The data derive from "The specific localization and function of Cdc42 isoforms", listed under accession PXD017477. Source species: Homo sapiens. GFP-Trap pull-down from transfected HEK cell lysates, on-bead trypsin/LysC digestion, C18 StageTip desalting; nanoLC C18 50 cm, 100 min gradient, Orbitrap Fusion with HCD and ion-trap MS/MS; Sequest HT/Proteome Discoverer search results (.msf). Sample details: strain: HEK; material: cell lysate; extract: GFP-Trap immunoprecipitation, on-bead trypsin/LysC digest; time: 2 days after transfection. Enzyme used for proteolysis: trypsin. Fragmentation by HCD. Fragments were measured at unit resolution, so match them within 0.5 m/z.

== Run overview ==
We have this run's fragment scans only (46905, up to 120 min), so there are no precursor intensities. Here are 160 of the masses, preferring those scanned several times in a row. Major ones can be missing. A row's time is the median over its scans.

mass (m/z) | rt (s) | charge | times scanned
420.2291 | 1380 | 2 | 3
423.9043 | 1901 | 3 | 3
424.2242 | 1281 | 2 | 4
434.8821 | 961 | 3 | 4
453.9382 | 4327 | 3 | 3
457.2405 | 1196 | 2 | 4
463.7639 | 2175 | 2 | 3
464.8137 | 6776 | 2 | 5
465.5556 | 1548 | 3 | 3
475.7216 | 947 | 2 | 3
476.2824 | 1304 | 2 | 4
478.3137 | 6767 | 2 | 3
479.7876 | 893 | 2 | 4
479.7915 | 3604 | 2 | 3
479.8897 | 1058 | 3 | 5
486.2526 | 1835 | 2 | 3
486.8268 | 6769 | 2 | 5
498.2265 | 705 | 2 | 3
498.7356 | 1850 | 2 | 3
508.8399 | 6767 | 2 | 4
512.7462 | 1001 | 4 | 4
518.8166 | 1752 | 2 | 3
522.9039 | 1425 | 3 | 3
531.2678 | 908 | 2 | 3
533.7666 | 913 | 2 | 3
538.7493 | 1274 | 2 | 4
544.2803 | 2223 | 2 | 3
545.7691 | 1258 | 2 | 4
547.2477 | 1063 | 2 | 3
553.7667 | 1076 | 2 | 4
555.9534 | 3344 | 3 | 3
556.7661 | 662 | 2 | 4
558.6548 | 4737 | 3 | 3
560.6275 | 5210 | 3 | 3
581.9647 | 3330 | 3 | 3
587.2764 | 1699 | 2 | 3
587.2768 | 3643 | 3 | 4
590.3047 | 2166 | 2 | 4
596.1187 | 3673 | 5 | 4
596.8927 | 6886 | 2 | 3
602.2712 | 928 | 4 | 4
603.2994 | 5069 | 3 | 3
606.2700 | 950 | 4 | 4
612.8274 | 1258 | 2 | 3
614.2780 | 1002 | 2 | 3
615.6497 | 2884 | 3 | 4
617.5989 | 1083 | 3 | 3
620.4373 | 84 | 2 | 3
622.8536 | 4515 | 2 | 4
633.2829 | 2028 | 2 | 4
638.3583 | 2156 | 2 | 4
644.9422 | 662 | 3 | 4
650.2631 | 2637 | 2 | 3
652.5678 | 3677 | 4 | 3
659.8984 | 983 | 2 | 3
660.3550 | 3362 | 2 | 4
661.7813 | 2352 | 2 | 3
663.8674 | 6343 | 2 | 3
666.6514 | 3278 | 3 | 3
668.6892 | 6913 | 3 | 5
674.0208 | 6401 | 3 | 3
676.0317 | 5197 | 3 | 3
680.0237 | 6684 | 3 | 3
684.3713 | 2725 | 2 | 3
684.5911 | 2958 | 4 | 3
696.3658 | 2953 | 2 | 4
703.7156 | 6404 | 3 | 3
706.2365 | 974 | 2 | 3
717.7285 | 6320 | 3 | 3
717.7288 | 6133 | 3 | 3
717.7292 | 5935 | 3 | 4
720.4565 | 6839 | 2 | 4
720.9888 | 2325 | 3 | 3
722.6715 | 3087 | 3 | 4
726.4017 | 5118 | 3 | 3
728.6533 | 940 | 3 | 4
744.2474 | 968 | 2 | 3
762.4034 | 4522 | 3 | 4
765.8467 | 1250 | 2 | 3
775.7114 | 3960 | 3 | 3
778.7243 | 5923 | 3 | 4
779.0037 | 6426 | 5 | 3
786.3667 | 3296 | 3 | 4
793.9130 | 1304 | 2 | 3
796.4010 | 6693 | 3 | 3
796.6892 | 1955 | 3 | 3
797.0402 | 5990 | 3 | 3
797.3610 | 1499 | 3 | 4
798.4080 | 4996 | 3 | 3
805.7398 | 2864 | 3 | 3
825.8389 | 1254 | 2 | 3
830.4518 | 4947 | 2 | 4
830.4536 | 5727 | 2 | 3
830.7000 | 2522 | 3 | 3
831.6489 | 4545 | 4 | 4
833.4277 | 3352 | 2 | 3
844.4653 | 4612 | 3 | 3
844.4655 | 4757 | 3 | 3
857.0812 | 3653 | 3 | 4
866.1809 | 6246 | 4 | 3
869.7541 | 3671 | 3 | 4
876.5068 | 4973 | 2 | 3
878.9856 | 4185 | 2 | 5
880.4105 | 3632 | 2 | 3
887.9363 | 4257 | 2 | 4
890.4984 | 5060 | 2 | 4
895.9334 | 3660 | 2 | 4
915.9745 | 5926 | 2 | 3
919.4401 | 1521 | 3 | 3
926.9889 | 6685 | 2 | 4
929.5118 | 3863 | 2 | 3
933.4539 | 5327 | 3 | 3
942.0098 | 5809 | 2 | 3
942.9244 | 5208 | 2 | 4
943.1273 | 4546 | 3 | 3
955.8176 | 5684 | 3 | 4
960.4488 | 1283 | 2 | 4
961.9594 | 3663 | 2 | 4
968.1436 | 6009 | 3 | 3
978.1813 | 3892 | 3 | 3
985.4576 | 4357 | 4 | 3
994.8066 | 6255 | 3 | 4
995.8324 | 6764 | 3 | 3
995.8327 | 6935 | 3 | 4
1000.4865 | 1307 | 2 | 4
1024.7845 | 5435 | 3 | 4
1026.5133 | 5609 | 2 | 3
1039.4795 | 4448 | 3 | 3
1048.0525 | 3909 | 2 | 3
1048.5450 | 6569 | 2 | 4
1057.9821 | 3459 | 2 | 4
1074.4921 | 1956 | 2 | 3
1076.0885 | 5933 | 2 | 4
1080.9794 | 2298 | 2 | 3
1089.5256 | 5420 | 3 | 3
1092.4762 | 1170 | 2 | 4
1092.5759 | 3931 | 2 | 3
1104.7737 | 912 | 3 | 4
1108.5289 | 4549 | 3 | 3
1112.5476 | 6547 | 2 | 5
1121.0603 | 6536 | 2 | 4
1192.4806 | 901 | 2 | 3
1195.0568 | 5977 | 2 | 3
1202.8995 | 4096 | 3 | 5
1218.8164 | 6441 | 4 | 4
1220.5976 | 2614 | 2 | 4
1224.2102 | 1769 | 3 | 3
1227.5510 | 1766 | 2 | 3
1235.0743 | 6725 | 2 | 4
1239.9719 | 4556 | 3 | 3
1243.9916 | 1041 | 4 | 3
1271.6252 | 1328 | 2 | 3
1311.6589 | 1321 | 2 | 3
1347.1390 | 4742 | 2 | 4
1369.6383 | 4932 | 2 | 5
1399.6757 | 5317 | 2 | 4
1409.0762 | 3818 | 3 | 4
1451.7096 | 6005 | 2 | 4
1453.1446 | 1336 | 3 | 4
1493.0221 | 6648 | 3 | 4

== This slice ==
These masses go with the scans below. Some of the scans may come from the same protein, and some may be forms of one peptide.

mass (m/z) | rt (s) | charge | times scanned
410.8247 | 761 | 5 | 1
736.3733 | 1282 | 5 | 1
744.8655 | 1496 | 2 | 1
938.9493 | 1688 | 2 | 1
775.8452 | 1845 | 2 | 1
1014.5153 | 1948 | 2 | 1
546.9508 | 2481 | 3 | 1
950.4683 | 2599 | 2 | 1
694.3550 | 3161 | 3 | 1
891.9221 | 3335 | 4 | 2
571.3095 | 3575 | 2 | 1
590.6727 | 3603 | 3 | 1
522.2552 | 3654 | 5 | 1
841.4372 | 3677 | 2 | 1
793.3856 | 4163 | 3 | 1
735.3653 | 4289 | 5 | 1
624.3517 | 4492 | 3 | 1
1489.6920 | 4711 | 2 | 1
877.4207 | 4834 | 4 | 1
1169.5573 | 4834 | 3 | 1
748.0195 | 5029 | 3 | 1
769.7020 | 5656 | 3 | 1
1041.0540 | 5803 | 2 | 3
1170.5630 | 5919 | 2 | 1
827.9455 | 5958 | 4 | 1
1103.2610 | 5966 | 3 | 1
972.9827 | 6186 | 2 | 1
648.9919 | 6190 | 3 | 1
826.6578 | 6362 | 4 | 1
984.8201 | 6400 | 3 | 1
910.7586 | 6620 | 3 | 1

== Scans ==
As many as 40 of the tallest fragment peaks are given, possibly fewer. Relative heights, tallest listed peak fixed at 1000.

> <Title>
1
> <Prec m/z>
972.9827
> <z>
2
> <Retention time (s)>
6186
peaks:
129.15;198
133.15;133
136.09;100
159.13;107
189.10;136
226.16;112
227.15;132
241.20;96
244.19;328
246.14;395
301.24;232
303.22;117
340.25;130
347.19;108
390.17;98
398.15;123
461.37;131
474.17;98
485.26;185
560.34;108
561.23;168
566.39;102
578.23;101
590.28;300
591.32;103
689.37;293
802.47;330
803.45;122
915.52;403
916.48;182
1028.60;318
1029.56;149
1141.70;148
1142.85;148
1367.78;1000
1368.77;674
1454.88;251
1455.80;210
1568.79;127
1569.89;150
Peak labels:
y1-H2O 129.15
b2 189.10
y2-H2O 226.16
y2-NH3 227.15
y2 244.19
b3 246.14
y3 347.19
y4 461.37
b5-NH3 474.17
b6-H2O 560.34
b6-NH3 561.23
b6 578.23
y5 590.28
y5 isotope 591.32
y6 689.37
y7 802.47
y7 isotope 803.45
y8 915.52
y8 isotope 916.48
y9 1028.60
y9 isotope 1029.56
y10 1141.70
y12 1367.78
y12 isotope 1368.77
y13 1454.88
y13 isotope 1455.80
y14 1568.79
y14 isotope 1569.89
Possible sequences:
* GMGMNSPELLLLVENCPK (prob. 0.90)
Source protein: Symplekin (SYMPK, Q92797)

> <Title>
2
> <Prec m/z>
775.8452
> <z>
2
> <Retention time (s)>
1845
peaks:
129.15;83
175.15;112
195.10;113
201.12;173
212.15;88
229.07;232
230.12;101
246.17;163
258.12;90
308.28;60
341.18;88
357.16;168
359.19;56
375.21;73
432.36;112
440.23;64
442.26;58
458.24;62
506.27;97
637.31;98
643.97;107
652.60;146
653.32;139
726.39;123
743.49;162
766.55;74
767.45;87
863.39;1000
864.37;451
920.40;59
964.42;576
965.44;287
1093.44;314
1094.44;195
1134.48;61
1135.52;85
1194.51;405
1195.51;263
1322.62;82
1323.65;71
Peak labels:
y1 175.15
a2 201.12
b2 229.07
y2 246.17
b3 357.16
y3 375.21
y7²⁺ 432.36
b4-H2O 440.23
b4 458.24
y4 506.27
y5 637.31
y12²⁺ 726.39
y7 863.39
y7 isotope 864.37
y8 964.42
y8 isotope 965.44
y9 1093.44
y9 isotope 1094.44
y10 1194.51
y10 isotope 1195.51
y11 1322.62
y11 isotope 1323.65
Possible sequences:
* VEQTETPEMMEAR (prob. 0.99)
Source protein: DNA mismatch repair protein Msh6 (MSH6, P52701)

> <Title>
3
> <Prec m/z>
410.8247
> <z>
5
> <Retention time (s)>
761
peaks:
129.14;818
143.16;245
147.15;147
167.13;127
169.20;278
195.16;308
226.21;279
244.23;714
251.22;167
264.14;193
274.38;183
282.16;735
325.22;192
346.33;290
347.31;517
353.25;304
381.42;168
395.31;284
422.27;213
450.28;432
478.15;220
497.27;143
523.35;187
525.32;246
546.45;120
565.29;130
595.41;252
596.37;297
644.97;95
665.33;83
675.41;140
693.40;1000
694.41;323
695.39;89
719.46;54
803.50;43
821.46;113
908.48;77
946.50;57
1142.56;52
Peak labels:
y1-H2O 129.14
b2 143.16
y1 147.15
y2-H2O 226.21
y2 244.23
y7²⁺ 347.31
y3 381.42
y10²⁺ 523.35
y5 525.32
y12²⁺ 595.41
y6 596.37
y13²⁺ 644.97
b7 665.33
y7-H2O 675.41
y7 693.40
y7 isotope 694.41
y8-H2O 803.50
y8 821.46
y9 908.48
b12 1142.56
Possible sequences:
* AASGHLKPVSGHSKPASGHPK (prob. 0.99)
Source protein: Melatonin-related receptor (GPR50, Q13585)

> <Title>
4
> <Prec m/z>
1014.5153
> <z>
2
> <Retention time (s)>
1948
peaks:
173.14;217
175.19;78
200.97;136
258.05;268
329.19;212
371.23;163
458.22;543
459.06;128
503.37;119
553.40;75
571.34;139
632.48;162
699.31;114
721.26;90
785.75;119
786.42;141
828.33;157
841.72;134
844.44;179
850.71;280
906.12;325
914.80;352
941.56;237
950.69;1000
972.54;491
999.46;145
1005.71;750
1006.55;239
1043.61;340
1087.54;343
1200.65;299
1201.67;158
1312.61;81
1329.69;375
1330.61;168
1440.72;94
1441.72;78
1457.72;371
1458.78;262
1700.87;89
Peak labels:
a2 173.14
b2 200.97
b3 329.19
b4 458.22
b4 isotope 459.06
y4 503.37
b5-H2O 553.40
b5 571.34
y5 632.48
b6 699.31
b7 828.33
y7 844.44
y14²⁺ 850.71
y15²⁺ 914.80
b8 941.56
y8 972.54
p-H2O²⁺ 1005.71
y9 1087.54
y10 1200.65
y10 isotope 1201.67
y11-NH3 1312.61
y11 1329.69
y11 isotope 1330.61
y12-NH3 1440.72
y12-NH3 isotope 1441.72
y12 1457.72
y12 isotope 1458.78
Possible sequences:
* SIQEIQELDKDD[-18.0106]ESLRK (prob. 0.40)
* SIQEIQELDKD[-18.0106]DESLRK (prob. 0.40)
Same sequence; the site is what is uncertain.
Source protein: Rho GDP-dissociation inhibitor 1 (ARHGDIA, P52565)

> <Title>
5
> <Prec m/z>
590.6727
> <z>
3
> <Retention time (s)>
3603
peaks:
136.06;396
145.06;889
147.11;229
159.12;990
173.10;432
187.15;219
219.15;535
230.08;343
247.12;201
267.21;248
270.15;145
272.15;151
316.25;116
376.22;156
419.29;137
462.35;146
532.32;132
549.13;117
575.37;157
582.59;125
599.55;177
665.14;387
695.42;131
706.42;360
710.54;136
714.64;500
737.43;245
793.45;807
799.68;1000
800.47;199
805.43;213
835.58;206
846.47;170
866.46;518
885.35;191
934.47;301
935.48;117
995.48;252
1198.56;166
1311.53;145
Peak labels:
a2 145.06
y1 147.11
b2 173.10
b3 230.08
y9²⁺ 549.13
y10²⁺ 599.55
y11²⁺ 665.14
y12²⁺ 714.64
y14²⁺ 799.68
y7 846.47
Possible sequences:
* TAGLVMTHLILKDMVK (prob. 0.99)
Source protein: Condensin complex subunit 1 (NCAPD2, Q15021)

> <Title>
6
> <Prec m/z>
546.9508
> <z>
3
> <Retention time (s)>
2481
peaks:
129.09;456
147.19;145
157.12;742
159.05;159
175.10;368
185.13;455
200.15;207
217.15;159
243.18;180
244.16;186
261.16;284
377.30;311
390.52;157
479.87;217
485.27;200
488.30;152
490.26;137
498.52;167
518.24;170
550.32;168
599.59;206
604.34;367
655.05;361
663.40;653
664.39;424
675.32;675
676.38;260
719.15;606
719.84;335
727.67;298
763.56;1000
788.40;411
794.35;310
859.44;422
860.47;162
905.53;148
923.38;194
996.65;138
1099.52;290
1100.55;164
Peak labels:
a2 or y1-H2O 157.12
y1 175.10
b2 185.13
y3 377.30
b7²⁺ 390.52
y4 490.26
b10²⁺ 518.24
y10²⁺ 550.32
y11²⁺ 599.59
y5 604.34
y6 675.32
y6 isotope 676.38
y13²⁺ 727.67
y14²⁺ 763.56
y7 788.40
y8 859.44
y8 isotope 860.47
y9 996.65
y10 1099.52
y10 isotope 1100.55
Possible sequences:
* LAQQVCHAIANISDR (prob. 0.90)
Source protein: Condensin complex subunit 1 (NCAPD2, Q15021)

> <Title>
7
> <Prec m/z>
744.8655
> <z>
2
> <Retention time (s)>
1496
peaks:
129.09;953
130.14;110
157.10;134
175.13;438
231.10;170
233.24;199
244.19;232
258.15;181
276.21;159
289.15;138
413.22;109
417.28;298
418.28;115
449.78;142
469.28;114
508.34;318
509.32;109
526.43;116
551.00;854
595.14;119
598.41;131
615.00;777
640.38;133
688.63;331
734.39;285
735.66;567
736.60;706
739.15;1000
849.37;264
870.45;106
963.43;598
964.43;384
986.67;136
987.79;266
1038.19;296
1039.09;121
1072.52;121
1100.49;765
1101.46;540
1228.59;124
Peak labels:
y1-H2O 157.10
y1 175.13
a2 233.24
b2-NH3 244.19
y3 417.28
y3 isotope 418.28
b4-H2O 508.34
b4 526.43
y9²⁺ 551.00
y10²⁺ 615.00
b5 640.38
y11²⁺ 688.63
y6 734.39
p-H2O²⁺ 735.66
y7 849.37
y8 963.43
y8 isotope 964.43
b9 1072.52
y9 1100.49
y9 isotope 1101.46
y10 1228.59
Possible sequences:
* LFKHNDMADLER (prob. 0.99)
Source protein: Serine palmitoyltransferase 1 (SPTLC1, O15269)

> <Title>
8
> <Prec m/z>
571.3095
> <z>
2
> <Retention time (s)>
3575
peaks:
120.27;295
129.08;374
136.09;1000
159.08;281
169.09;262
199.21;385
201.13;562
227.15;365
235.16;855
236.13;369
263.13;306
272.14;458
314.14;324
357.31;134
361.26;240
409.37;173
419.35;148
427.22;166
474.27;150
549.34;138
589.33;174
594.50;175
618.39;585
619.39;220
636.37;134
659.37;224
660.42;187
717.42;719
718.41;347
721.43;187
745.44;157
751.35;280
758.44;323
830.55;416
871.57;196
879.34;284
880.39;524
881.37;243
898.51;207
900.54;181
Peak labels: -
Possible sequences: no confident match

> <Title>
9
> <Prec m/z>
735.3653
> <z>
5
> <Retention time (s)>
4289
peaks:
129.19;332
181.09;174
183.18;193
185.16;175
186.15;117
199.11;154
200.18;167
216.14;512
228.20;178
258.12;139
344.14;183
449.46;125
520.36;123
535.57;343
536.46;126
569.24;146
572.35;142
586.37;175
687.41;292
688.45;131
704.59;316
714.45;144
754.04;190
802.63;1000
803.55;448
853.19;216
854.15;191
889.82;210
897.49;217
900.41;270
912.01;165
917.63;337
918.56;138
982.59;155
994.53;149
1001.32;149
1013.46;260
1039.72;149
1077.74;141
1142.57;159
Peak labels:
b2-NH3 199.11
b2 216.14
b3 344.14
y11²⁺ 704.59
y12²⁺ 754.04
y13²⁺ 802.63
y14²⁺ 853.19
b23³⁺ 889.82
y22³⁺ 912.01
y15²⁺ 917.63
y26³⁺ 1039.72
Possible sequences:
* SQQVIVQGVHELYDLEETPVSWKDDTERTNR as its M+1 isotope (prob. 0.85)
Source protein: Zinc-regulated GTPase metalloprotein activator 1A (ZNG1A, Q9BRT8) (or a close relative)

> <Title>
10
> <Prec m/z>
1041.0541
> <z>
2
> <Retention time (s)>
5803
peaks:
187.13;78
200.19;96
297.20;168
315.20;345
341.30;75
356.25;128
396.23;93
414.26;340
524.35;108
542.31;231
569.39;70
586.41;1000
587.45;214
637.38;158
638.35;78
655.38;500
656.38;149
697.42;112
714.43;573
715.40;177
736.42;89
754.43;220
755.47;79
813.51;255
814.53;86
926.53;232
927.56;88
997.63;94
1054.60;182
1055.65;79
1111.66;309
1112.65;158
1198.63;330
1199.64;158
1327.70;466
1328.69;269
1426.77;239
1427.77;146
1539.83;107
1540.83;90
Peak labels:
b2 200.19
y5-H2O 637.38
y5 655.38
y5 isotope 656.38
b13 1198.63
b13 isotope 1199.64
b15 1426.77
b15 isotope 1427.77
Possible sequences:
* QAWVSQGGGAKAGDLQVRPR (prob. 0.30)
* LDPTVLDAGELANRTGSVPR (prob. 0.20)
* QAWVSQGGGAKAGLDQVRPR (prob. 0.15)
Source protein: Brorin (VWC2, Q2TAL6), if the peptide is right

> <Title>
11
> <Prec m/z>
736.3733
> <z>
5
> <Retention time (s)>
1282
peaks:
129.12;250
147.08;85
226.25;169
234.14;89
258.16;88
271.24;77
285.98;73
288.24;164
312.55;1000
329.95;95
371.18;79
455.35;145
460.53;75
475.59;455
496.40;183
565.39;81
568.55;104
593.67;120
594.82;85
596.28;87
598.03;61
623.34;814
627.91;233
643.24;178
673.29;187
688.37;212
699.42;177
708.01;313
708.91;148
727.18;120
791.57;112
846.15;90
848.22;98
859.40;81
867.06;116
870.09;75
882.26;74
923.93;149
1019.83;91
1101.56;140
Peak labels:
y1-H2O 129.12
y1 147.08
y2 234.14
y5²⁺ 258.16
y3 371.18
y9²⁺ 455.35
b5 496.40
b6 643.24
y7 673.29
y14²⁺ 708.01
b13²⁺ 727.18
b14²⁺ 791.57
y25³⁺ 870.09
b19²⁺ 1019.83
Possible sequences:
* GDSVHFKPDSVHFKPASSNPKPITGHHVSAGSHSK as its M+1 isotope (prob. 0.85)
Source protein: Melatonin-related receptor (GPR50, Q13585)

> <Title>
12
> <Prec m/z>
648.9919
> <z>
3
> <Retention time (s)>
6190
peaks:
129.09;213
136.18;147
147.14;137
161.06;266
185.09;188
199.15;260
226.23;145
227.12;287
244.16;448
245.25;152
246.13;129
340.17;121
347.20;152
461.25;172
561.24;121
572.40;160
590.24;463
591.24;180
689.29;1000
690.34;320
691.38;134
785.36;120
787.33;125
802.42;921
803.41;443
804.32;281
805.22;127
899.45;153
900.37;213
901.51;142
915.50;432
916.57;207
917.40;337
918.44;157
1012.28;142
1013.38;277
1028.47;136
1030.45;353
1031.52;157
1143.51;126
Same neutral mass as scan 1, at another charge and at about the same time. Shared peaks include scan 1's y2, y3, y4, y5, y6, y7, y8 and y9.
Peak labels:
y1-H2O 129.09
y1 147.14
a2 161.06
y2-H2O 226.23
y2-NH3 227.12
y2 244.16
y3 347.20
y4 461.25
b6-NH3 561.24
b11²⁺ 572.40
y5 590.24
y5 isotope 591.24
y6 689.29
y6 isotope 690.34
y7-NH3 or y14²⁺ 785.36
b8-NH3 787.33
y7 802.42
y7 isotope 803.41
b9-NH3 or b17²⁺ 900.37
y8 915.50
y8 isotope 916.57
b9 917.40
b9 isotope 918.44
y9 1028.47
b10 1030.45
b10 isotope 1031.52
b11 1143.51
Possible sequences:
* GMGMNSPELLLLVENCPK (prob. 0.90)
Source protein: Symplekin (SYMPK, Q92797)

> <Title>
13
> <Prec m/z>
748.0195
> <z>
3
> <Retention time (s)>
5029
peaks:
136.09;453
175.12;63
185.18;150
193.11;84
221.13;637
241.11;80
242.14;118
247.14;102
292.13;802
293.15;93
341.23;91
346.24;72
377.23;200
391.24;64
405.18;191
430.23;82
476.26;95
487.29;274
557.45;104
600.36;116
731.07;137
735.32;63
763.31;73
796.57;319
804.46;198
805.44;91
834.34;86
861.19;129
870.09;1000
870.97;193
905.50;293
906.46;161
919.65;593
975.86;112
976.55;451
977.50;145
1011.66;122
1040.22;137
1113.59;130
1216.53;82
Peak labels:
immonium Y 136.09
y1 175.12
a2 193.11
b2 221.13
b3 292.13
a4 377.23
b4 405.18
y4 430.23
a5 476.26
y5 487.29
y11²⁺ 557.45
y6 600.36
y14²⁺ 731.07
y15²⁺ 796.57
y8 804.46
y8 isotope 805.44
y16²⁺ 870.09
y9 905.50
y9 isotope 906.46
y17²⁺ 919.65
y18²⁺ 975.86
y10 976.55
y10 isotope 977.50
y19²⁺ 1011.66
y20²⁺ 1040.22
y11 1113.59
y12 1216.53
Possible sequences:
* YGALVFMDECHATGFLGPTGR (prob. 0.90)
Source protein: 2-amino-3-ketobutyrate coenzyme A ligase, mitochondrial (GCAT, O75600)

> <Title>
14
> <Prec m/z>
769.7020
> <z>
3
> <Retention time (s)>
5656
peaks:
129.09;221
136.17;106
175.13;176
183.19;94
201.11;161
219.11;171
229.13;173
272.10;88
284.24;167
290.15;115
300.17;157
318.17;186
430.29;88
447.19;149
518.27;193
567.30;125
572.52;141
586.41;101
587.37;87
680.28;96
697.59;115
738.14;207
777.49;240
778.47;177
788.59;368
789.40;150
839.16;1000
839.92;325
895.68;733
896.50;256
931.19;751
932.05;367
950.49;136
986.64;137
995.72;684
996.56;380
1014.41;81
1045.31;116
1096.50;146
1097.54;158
Peak labels:
y1 175.13
b2-H2O 201.11
b2 219.11
a3 290.15
b3-H2O 300.17
b3 318.17
y4 430.29
b4 447.19
b5 518.27
y9²⁺ 572.52
y12²⁺ 738.14
y13²⁺ 788.59
y14²⁺ 839.16
y15²⁺ 895.68
y16²⁺ 931.19
y17-H2O²⁺ 986.64
y17²⁺ 995.72
y18²⁺ 1045.31
y19²⁺ 1096.50
Possible sequences:
* DCVEALTTSEDIERWEAALR (prob. 0.90)
Source protein: Telomere length regulation protein TEL2 homolog (TELO2, Q9Y4R8)

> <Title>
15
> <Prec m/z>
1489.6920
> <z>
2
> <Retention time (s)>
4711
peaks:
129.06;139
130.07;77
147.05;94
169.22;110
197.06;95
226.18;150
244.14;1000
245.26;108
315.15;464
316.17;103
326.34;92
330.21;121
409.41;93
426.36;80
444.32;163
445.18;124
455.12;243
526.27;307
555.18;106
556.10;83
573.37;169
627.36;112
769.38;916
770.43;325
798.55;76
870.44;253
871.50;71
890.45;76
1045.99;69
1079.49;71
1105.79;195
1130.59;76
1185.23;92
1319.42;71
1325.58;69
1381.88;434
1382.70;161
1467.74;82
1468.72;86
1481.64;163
Peak labels:
y1-H2O 129.06
y1 147.05
y2-H2O 226.18
y2 244.14
y3 315.15
y4 444.32
y5-H2O 555.18
y5 573.37
y7 769.38
y7 isotope 770.43
y8 870.44
y8 isotope 871.50
b18-H2O²⁺ 1045.99
y10 1130.59
y21²⁺ 1185.23
y24²⁺ 1381.88
p-NH3²⁺ 1481.64
Possible sequences:
* TDYMVGSYGPRAEEYEFLTPVEEAPK (prob. 0.90)
Source protein: Rho GDP-dissociation inhibitor 1 (ARHGDIA, P52565)

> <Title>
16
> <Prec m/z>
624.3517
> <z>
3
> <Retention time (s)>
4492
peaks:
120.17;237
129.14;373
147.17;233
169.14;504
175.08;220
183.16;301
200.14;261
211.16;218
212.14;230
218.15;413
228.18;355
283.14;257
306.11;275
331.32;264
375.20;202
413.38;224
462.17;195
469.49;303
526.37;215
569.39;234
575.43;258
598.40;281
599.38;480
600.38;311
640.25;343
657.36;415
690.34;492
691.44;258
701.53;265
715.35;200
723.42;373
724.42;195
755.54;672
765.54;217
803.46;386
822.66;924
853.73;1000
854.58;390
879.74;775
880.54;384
Peak labels:
y1-H2O 129.14
y1 147.17
a2 or y2-H2O 200.14
b2-NH3 211.16
y2 218.15
b2 228.18
y3 331.32
y4 or y12-H2O³⁺ 462.17
b8-H2O²⁺ 469.49
y5 575.43
b5 599.38
y6 690.34
y6 isotope 691.44
y12²⁺ 701.53
b6 755.54
y13²⁺ 765.54
y7 803.46
y14²⁺ 822.66
y15²⁺ 879.74
Possible sequences:
* LNNQERVTLLDLMIAK (prob. 0.99)
Source protein: Ataxin-10 (ATXN10, Q9UBB4)

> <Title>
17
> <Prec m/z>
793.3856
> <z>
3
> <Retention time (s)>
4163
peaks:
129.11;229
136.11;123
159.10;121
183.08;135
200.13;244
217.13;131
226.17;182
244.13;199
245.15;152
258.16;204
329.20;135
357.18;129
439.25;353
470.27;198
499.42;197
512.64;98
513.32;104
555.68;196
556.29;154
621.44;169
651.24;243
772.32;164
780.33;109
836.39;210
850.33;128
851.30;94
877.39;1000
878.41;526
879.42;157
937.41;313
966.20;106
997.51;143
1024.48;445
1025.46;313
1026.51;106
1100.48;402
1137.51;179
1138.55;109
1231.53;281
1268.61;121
Peak labels:
immonium W 159.10
b2-NH3 183.08
b2 200.13
y8²⁺ 439.25
b9²⁺ 499.42
y9²⁺ 512.64
b10²⁺ 555.68
b11²⁺ 621.44
y6 651.24
b7 772.32
y7 780.33
y8 877.39
y8 isotope 878.41
b9 997.51
y9 1024.48
y9 isotope 1025.46
y10 1137.51
y10 isotope 1138.55
y11 1268.61
Possible sequences:
* AQSNGKWPQIMIFPEGTCTNR (prob. 0.90)
Source protein: Lysophosphatidylcholine acyltransferase 1 (LPCAT1, Q8NF37)

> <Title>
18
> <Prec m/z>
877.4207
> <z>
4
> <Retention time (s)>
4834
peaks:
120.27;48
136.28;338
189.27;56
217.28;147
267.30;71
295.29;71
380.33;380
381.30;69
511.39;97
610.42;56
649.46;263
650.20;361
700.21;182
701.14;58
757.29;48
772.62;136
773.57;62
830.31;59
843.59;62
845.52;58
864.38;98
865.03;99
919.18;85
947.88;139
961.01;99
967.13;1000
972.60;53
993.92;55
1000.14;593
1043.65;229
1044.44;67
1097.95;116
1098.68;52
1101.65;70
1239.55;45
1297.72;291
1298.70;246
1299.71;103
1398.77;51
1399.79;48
Relative to scan 15, this peptide measures about 528.28 Da heavier. Moved by the same mass: that scan's y2 to 772.62 (y7 here), y3 to 843.59 (y8 here), y4 to 972.60 (y9 here), y5 to 1101.65 (y10 here), y7 to 1297.72 (y12 here).
Peak labels:
immonium F 120.27
immonium Y 136.28
a2 189.27
b2 217.28
b3 380.33
b3 isotope 381.30
b4 511.39
b5 610.42
b6-H2O or y12²⁺ 649.46
b12²⁺ 650.20
y13²⁺ 700.21
y7 772.62
y7 isotope 773.57
y15²⁺ 830.31
y8 843.59
y22³⁺ 845.52
y23³⁺ 864.38
y25³⁺ 947.88
y9 972.60
y28³⁺ or a10 1043.65
y29³⁺ 1097.95
y10 1101.65
y12 1297.72
y13 1398.77
Possible sequences:
* TDYMVGSYGPRAEEYEFLTPVEEAPKGMLAR (prob. 0.99)
Source protein: Rho GDP-dissociation inhibitor 1 (ARHGDIA, P52565)

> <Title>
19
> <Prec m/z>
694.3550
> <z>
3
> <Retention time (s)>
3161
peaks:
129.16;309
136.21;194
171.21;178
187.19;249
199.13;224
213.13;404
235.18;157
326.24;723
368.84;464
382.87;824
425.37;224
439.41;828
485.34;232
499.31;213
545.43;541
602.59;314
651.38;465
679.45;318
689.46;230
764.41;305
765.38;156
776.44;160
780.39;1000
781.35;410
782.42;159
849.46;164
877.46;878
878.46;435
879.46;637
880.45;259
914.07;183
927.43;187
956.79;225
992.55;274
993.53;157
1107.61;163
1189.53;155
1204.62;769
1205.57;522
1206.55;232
Peak labels:
b5²⁺ 326.24
b6²⁺ 382.87
b7²⁺ 439.41
b9²⁺ 545.43
b11²⁺ or b5 651.38
y6 679.45
b6 764.41
b6 isotope 765.38
y7 780.39
y7 isotope 781.35
a7 849.46
b7 877.46
b7 isotope 878.46
y8 879.46
y8 isotope 880.45
y9 992.55
y9 isotope 993.53
y10 1107.61
y11 1204.62
y11 isotope 1205.57
Possible sequences:
* ENRNHLLPDIVTCVQSSR (prob. 0.90)
Source protein: Cancer-related nucleoside-triphosphatase (NTPCR, Q9BSD7)

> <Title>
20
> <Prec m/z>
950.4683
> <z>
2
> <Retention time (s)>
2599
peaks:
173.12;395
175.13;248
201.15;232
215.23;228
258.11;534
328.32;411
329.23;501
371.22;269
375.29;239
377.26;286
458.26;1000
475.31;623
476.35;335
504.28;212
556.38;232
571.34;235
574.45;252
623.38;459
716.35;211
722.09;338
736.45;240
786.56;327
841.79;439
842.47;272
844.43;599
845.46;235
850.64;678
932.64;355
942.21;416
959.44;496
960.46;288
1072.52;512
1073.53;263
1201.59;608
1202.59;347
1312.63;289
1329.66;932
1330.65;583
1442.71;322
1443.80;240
Peak labels:
a2 173.12
y1 175.13
b2 201.15
b3 329.23
y3 375.29
b4 458.26
y4 504.28
b5 571.34
y6 716.35
y12²⁺ 722.09
y13²⁺ 786.56
y7 844.43
y7 isotope 845.46
y14²⁺ 850.64
y8 959.44
y8 isotope 960.46
y9 1072.52
y9 isotope 1073.53
y10 1201.59
y10 isotope 1202.59
y11-NH3 1312.63
y11 1329.66
y11 isotope 1330.65
y12 1442.71
y12 isotope 1443.80
Possible sequences:
* SIQEIQELDKD[-18.0106]DESLR (prob. 0.45)
* SIQEIQELDKDD[-18.0106]ESLR (prob. 0.45)
Same sequence; the site is what is uncertain.
Source protein: Rho GDP-dissociation inhibitor 1 (ARHGDIA, P52565)

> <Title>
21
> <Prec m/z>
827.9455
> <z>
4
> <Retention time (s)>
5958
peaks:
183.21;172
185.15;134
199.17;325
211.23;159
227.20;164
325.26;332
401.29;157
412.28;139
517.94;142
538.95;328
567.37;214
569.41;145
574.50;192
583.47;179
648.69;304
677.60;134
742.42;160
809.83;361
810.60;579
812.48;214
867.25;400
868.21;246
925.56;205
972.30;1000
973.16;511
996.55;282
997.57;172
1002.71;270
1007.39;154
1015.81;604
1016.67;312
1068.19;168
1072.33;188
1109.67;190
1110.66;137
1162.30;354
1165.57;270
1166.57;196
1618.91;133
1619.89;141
Peak labels:
a2 199.17
b2 227.20
b12-H2O²⁺ 574.50
b12²⁺ 583.47
y18³⁺ 648.69
y19³⁺ 677.60
y7 812.48
y16²⁺ 867.25
y8 925.56
y18²⁺ 972.30
y9 996.55
y9 isotope 997.57
y19²⁺ 1015.81
y20²⁺ 1072.33
y10 1109.67
y10 isotope 1110.66
b12 1165.57
b12 isotope 1166.57
y15 1618.91
y15 isotope 1619.89
Possible sequences:
* LLGTQHGEGNSALSPLNPGELLIALHNIDSVK as its M+1 isotope (prob. 0.55)
* LLGTQHGEGNSALSPLN[+0.9840]PGELLIALHNIDSVK (prob. 0.20)
Either deamidation, or the instrument picked a heavier isotope.
Source protein: Symplekin (SYMPK, Q92797), if the peptide is right

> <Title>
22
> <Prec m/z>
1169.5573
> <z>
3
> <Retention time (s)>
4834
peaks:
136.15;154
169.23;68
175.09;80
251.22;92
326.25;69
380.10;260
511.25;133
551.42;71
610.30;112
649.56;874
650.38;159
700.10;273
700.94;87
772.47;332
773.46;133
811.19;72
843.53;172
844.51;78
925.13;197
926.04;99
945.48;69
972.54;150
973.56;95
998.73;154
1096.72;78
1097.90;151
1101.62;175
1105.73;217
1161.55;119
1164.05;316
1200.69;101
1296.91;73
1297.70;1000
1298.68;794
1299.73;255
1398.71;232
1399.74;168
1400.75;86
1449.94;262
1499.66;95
Same neutral mass as scan 18, at another charge and at about the same time. Recurring here: that scan's y7, y8, y9, y10, y12, y13, y13²⁺ and y29³⁺.
Peak labels:
immonium Y 136.15
y1 175.09
b3 380.10
b4 511.25
y10²⁺ 551.42
b5 610.30
y12²⁺ 649.56
y13²⁺ 700.10
y7 772.47
y7 isotope 773.46
y8 843.53
y8 isotope 844.51
b16²⁺ 925.13
y9 972.54
y9 isotope 973.56
b17²⁺ 998.73
y29³⁺ 1097.90
y10 1101.62
b19²⁺ 1105.73
y11 1200.69
y12 1297.70
y13 1398.71
y13 isotope 1399.74
Possible sequences:
* TDYMVGSYGPRAEEYEFLTPVEEAPKGMLAR (prob. 0.90)
Source protein: Rho GDP-dissociation inhibitor 1 (ARHGDIA, P52565)

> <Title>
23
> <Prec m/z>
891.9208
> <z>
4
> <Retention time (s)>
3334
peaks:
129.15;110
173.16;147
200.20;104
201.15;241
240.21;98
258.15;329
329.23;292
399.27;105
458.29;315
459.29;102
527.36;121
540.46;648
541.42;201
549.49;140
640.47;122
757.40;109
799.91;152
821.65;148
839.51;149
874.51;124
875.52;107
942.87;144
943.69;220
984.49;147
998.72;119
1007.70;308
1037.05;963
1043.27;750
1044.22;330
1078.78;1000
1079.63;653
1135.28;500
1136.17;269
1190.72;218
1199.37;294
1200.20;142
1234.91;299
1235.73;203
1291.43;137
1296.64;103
Peak labels:
y1-H2O 129.15
a2 173.16
b2 201.15
b3 329.23
b4 458.29
b4 isotope 459.29
a5 527.36
y5 540.46
y5 isotope 541.42
b10²⁺ 549.49
y21³⁺ 799.91
y14²⁺ 821.65
y16²⁺ 942.87
b9 984.49
y17²⁺ 1007.70
y18²⁺ 1043.27
y19²⁺ 1078.78
y20²⁺ 1135.28
y21²⁺ 1199.37
y22²⁺ 1234.91
y23²⁺ 1291.43
b12 1296.64
Possible sequences:
* AEQEPTAEQLAQIAAENEEDEHSVNYKPPAQK (prob. 0.90)
Source protein: Rho GDP-dissociation inhibitor 1 (ARHGDIA, P52565)

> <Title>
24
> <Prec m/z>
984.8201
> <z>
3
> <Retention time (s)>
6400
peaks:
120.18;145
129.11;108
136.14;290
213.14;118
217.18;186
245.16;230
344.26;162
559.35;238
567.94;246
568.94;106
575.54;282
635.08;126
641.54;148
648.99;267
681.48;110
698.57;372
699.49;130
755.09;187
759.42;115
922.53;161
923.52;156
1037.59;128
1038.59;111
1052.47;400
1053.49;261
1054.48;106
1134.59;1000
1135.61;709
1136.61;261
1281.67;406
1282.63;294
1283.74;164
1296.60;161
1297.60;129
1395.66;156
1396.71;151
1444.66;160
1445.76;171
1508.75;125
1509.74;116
Peak labels:
immonium F 120.18
y1-H2O 129.11
immonium Y 136.14
y5 559.35
y10²⁺ 567.94
b10²⁺ 575.54
y11²⁺ 641.54
b11²⁺ 648.99
b12²⁺ 698.57
b13²⁺ 755.09
y7 759.42
y8 922.53
y9 1037.59
b9 1052.47
b9 isotope 1053.49
y10 1134.59
y10 isotope 1135.61
y11 1281.67
y11 isotope 1282.63
b11 1296.60
b11 isotope 1297.60
b12 1395.66
b12 isotope 1396.71
y12 1444.66
y12 isotope 1445.76
b13 1508.75
b13 isotope 1509.74
Possible sequences:
* FRPNTGCFEPFVLYFPDYSIGNLQK (prob. 0.90)
Source protein: Origin recognition complex subunit 5 (ORC5, O43913)

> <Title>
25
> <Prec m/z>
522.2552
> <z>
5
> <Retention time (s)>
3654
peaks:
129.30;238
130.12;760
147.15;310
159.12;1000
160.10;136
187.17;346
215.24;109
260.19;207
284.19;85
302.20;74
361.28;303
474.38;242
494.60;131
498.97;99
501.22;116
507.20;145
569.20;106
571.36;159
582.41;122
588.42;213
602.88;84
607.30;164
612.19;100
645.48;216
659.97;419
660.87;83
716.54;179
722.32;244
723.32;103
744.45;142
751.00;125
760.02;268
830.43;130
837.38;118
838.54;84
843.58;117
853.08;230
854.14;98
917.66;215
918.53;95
Peak labels:
y1-NH3 130.12
y1 147.15
immonium W 159.12
y2 260.19
y3 361.28
y4 474.38
b13³⁺ 507.20
b14³⁺ 569.20
y5-NH3 571.36
b10-H2O²⁺ 582.41
y5 588.42
b5 607.30
b15³⁺ 612.19
y10²⁺ 645.48
b11²⁺ 659.97
b12²⁺ 716.54
b6 722.32
b6 isotope 723.32
b13-H2O²⁺ 751.00
b13²⁺ 760.02
b7 837.38
b14²⁺ 853.08
b15²⁺ 917.66
Possible sequences:
* SRFTDDDKTDHLSWEWNLTIK (prob. 0.99)
Source protein: Rho GDP-dissociation inhibitor 1 (ARHGDIA, P52565)

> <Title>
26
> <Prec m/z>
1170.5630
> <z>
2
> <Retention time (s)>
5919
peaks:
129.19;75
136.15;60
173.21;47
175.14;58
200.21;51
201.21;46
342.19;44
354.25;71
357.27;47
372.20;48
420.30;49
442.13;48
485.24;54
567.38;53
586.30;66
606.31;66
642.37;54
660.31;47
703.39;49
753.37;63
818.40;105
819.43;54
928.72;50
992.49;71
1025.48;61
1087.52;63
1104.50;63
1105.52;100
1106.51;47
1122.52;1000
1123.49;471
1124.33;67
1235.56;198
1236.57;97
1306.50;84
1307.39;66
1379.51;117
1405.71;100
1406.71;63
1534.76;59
Peak labels:
y1-H2O 129.19
b2 175.14
b4-H2O 357.27
y4 420.30
y5 606.31
b7-H2O 660.31
y13²⁺ 703.39
y6 753.37
b10 992.49
y9 1025.48
b11-H2O 1087.52
y10-H2O 1104.50
b11 1105.52
b11 isotope 1106.51
y10 1122.52
y10 isotope 1123.49
y11 1235.56
y11 isotope 1236.57
y13 1405.71
y13 isotope 1406.71
y14 1534.76
Possible sequences:
* SSLSCSLQEGLIPGSQFWDASK (prob. 0.90)
Source protein: DNA mismatch repair protein Msh6 (MSH6, P52701)

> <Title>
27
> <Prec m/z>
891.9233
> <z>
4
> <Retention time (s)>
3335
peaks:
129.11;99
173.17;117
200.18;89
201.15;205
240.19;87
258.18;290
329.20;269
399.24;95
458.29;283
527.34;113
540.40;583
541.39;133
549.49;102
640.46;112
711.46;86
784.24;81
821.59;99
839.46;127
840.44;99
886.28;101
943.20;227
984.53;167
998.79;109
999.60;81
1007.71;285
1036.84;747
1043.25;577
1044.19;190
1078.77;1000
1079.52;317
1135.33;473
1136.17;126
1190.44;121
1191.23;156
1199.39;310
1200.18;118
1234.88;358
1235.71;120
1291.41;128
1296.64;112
The same precursor as scan 23 and at about the same time. Recurring here: that scan's y16²⁺, y17²⁺, y18²⁺, y19²⁺, y20²⁺, y21²⁺, y22²⁺ and y23²⁺.
Peak labels:
y1-H2O or y2-H2O²⁺ 129.11
a2 173.17
b2 201.15
y2-NH3 258.18
b3 329.20
b4 458.29
a5 527.34
y5 540.40
y5 isotope 541.39
b10²⁺ 549.49
y14²⁺ 821.59
b8-NH3 839.46
y15²⁺ 886.28
y16²⁺ 943.20
b9 984.53
y17²⁺ 1007.71
y28³⁺ 1036.84
y18²⁺ 1043.25
y19²⁺ 1078.77
y20²⁺ 1135.33
y21²⁺ 1199.39
y22²⁺ 1234.88
y23²⁺ 1291.41
b12 1296.64
Possible sequences:
* AEQEPTAEQLAQIAAENEEDEHSVNYKPPAQK (prob. 0.99)
Source protein: Rho GDP-dissociation inhibitor 1 (ARHGDIA, P52565)

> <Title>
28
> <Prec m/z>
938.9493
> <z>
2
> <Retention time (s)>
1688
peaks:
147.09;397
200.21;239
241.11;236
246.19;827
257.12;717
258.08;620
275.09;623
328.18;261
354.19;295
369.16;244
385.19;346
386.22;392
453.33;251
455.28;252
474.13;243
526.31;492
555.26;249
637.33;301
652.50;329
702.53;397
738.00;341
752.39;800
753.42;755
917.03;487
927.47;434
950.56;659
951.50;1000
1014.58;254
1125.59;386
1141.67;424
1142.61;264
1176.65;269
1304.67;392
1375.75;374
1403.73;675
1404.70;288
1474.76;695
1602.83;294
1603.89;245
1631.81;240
Against scan 2, this peptide measures about 326.21 Da heavier. Recurring here: scan 2's y2 and y5. Moved by the same mass: scan 2's b2 to 555.26 (b5 here).
Peak labels:
y2 246.19
b5 555.26
y5 637.33
b9 1014.58
y10-H2O 1176.65
b14 1631.81
Possible sequences:
* VARVEQTETPEMMEAR (prob. 0.90)
Source protein: DNA mismatch repair protein Msh6 (MSH6, P52701)

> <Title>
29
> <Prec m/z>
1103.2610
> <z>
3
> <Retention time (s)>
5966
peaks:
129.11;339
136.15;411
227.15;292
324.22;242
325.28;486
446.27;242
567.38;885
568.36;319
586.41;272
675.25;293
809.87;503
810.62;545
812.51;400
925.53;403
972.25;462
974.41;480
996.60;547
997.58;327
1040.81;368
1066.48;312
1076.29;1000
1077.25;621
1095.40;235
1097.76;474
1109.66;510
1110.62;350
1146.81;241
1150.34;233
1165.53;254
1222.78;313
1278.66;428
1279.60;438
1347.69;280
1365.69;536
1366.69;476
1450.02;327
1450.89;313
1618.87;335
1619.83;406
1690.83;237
Peak labels:
y1-H2O 129.11
b2 227.15
y6 675.25
y7 812.51
y8 925.53
y18²⁺ 972.25
y9 996.60
y9 isotope 997.58
y10 1109.66
y10 isotope 1110.62
b12 1165.53
y11 1222.78
b13 1278.66
b14-H2O 1347.69
b14 1365.69
b14 isotope 1366.69
y15 1618.87
y15 isotope 1619.83
Possible sequences:
* LLGTQHGEGNSALSPLNPGELLIALHNIDSVK (prob. 0.90)
Source protein: Symplekin (SYMPK, Q92797)

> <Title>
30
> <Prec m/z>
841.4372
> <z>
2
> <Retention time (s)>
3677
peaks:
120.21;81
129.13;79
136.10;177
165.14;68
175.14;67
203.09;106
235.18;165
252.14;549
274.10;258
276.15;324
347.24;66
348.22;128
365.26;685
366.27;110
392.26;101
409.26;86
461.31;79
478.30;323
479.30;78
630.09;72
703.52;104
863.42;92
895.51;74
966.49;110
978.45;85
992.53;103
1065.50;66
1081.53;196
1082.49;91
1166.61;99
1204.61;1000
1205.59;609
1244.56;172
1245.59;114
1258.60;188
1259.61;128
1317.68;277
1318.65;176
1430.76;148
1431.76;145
Compared with scan 19, the neutral mass is about 399.18 Da lighter. Recurring here: that scan's y9 and y11. Shifted by that mass: that scan's b6 to 365.26 (b3 here), b7 to 478.30 (b4 here).
Peak labels:
y1 175.14
b2-NH3 235.18
b2 252.14
b3-H2O 347.24
b3-NH3 348.22
b3 365.26
b3 isotope 366.27
b4-NH3 461.31
b4 478.30
b4 isotope 479.30
y9 992.53
y11 1204.61
y12 1317.68
y12 isotope 1318.65
y13 1430.76
y13 isotope 1431.76
Possible sequences:
* NHLLPDIVTCVQSSR (prob. 0.90)
Source protein: Cancer-related nucleoside-triphosphatase (NTPCR, Q9BSD7)

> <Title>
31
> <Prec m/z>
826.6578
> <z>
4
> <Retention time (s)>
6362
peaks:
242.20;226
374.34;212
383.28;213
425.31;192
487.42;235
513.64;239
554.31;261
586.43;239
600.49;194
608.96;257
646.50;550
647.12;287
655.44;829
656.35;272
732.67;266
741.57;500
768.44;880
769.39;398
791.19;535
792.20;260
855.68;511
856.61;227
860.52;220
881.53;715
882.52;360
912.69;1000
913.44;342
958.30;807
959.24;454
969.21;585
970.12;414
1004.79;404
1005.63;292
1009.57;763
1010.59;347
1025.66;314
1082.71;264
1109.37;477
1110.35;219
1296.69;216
Peak labels:
b4 383.28
y3 425.31
y4 554.31
b17³⁺ 608.96
b18³⁺ 646.50
y5 655.44
y5 isotope 656.35
b14²⁺ 741.57
y6 768.44
y6 isotope 769.39
b15²⁺ 791.19
b16²⁺ 855.68
y7 881.53
y7 isotope 882.52
b17²⁺ 912.69
b18²⁺ 969.21
b19²⁺ 1004.79
y8 1009.57
y8 isotope 1010.59
b21-H2O²⁺ 1082.71
y11 1296.69
Possible sequences:
* SSHAVELACRDPSQVENLASSLQLITECFR (prob. 0.90)
Source protein: Ataxin-10 (ATXN10, Q9UBB4)

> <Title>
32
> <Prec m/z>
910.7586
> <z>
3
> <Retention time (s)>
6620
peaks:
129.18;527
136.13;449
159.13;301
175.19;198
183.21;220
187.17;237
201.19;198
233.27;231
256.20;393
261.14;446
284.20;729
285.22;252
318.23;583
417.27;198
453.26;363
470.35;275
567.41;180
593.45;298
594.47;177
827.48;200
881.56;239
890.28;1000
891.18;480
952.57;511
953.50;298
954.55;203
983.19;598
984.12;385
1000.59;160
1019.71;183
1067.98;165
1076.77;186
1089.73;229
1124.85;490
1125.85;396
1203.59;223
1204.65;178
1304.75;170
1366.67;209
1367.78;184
Peak labels:
immonium Y 136.13
immonium W 159.13
y1 175.19
a2 233.27
b2 261.14
b3 318.23
y3-H2O 417.27
a4 453.26
y5 593.45
y15²⁺ 890.28
y8 952.57
y8 isotope 953.50
y16²⁺ 983.19
y9 1089.73
y18²⁺ 1124.85
y10 1203.59
y10 isotope 1204.65
y11 1366.67
y11 isotope 1367.78
Possible sequences:
* MEGYPWWPCLVYNHPFDGTFIR as its M+2 isotope (prob. 0.90)
Source protein: DNA mismatch repair protein Msh6 (MSH6, P52701)

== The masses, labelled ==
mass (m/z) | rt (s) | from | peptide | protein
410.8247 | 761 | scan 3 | AASGHLKPVSGHSKPASGHPK | GPR50
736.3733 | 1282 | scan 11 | GDSVHFKPDSVHFKPASSNPKPITGHHVSAGSHSK as its M+1 isotope | GPR50
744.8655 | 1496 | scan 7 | LFKHNDMADLER | SPTLC1
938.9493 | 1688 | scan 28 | VARVEQTETPEMMEAR | MSH6
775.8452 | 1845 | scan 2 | VEQTETPEMMEAR | MSH6
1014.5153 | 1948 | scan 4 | SIQEIQELDKDD[-18.0106]ESLRK (site uncertain) | ARHGDIA
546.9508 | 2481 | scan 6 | LAQQVCHAIANISDR | NCAPD2
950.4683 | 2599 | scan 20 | SIQEIQELDKD[-18.0106]DESLR (site uncertain) | ARHGDIA
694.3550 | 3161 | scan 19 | ENRNHLLPDIVTCVQSSR | NTPCR
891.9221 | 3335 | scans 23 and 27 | AEQEPTAEQLAQIAAENEEDEHSVNYKPPAQK | ARHGDIA
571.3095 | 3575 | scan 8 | unknown | -
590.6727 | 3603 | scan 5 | TAGLVMTHLILKDMVK | NCAPD2
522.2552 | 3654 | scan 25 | SRFTDDDKTDHLSWEWNLTIK | ARHGDIA
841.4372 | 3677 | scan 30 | NHLLPDIVTCVQSSR | NTPCR
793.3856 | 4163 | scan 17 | AQSNGKWPQIMIFPEGTCTNR | LPCAT1
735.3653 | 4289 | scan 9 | SQQVIVQGVHELYDLEETPVSWKDDTERTNR as its M+1 isotope | ZNG1A (or a close relative)
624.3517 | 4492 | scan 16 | LNNQERVTLLDLMIAK | ATXN10
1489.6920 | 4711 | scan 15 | TDYMVGSYGPRAEEYEFLTPVEEAPK | ARHGDIA
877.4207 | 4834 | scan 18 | TDYMVGSYGPRAEEYEFLTPVEEAPKGMLAR | ARHGDIA
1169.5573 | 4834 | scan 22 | TDYMVGSYGPRAEEYEFLTPVEEAPKGMLAR | ARHGDIA
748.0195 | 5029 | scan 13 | YGALVFMDECHATGFLGPTGR | GCAT
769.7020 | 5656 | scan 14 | DCVEALTTSEDIERWEAALR | TELO2
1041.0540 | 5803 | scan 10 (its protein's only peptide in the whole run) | QAWVSQGGGAKAGDLQVRPR (only a guess) | VWC2, if the peptide is right (rests on one peptide)
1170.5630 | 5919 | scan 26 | SSLSCSLQEGLIPGSQFWDASK | MSH6
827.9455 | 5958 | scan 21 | LLGTQHGEGNSALSPLNPGELLIALHNIDSVK as its M+1 isotope (uncertain) | SYMPK, if the peptide is right
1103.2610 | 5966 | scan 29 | LLGTQHGEGNSALSPLNPGELLIALHNIDSVK | SYMPK
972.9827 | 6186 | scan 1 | GMGMNSPELLLLVENCPK | SYMPK
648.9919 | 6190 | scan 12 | GMGMNSPELLLLVENCPK | SYMPK
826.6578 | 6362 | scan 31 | SSHAVELACRDPSQVENLASSLQLITECFR | ATXN10
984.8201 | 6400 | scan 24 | FRPNTGCFEPFVLYFPDYSIGNLQK | ORC5
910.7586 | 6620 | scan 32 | MEGYPWWPCLVYNHPFDGTFIR as its M+2 isotope | MSH6

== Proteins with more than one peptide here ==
- Scans 1, 12 and 29: 2 peptides of Symplekin (SYMPK, Q92797). These scans cover residues 833-850 and 925-956 of its 1274 residues. Scan 21 may belong here too.
- Scans 2, 26, 28 and 32: 4 peptides of DNA mismatch repair protein Msh6 (MSH6, P52701). These scans cover residues 100-121, 480-495 and 611-632 of its 1360 residues.
- Scans 3 and 11: 2 peptides of Melatonin-related receptor (GPR50, Q13585). These scans cover residues 413-433 and 455-489 of its 617 residues.
- Scans 4, 15, 18, 20, 22, 23, 25 and 27: 6 peptides of Rho GDP-dissociation inhibitor 1 (ARHGDIA, P52565). These scans cover residues 2-50, 142-172 and 179-199 of its 204 residues.
- Scans 5 and 6: 2 peptides of Condensin complex subunit 1 (NCAPD2, Q15021). These scans cover residues 811-825 and 1111-1126 of its 1401 residues.
- Scans 16 and 31: 2 peptides of Ataxin-10 (ATXN10, Q9UBB4). These scans cover residues 57-86 and 238-253 of its 475 residues.
- Scans 19 and 30: 2 peptides of Cancer-related nucleoside-triphosphatase (NTPCR, Q9BSD7). These scans cover residues 172-189 of its 190 residues.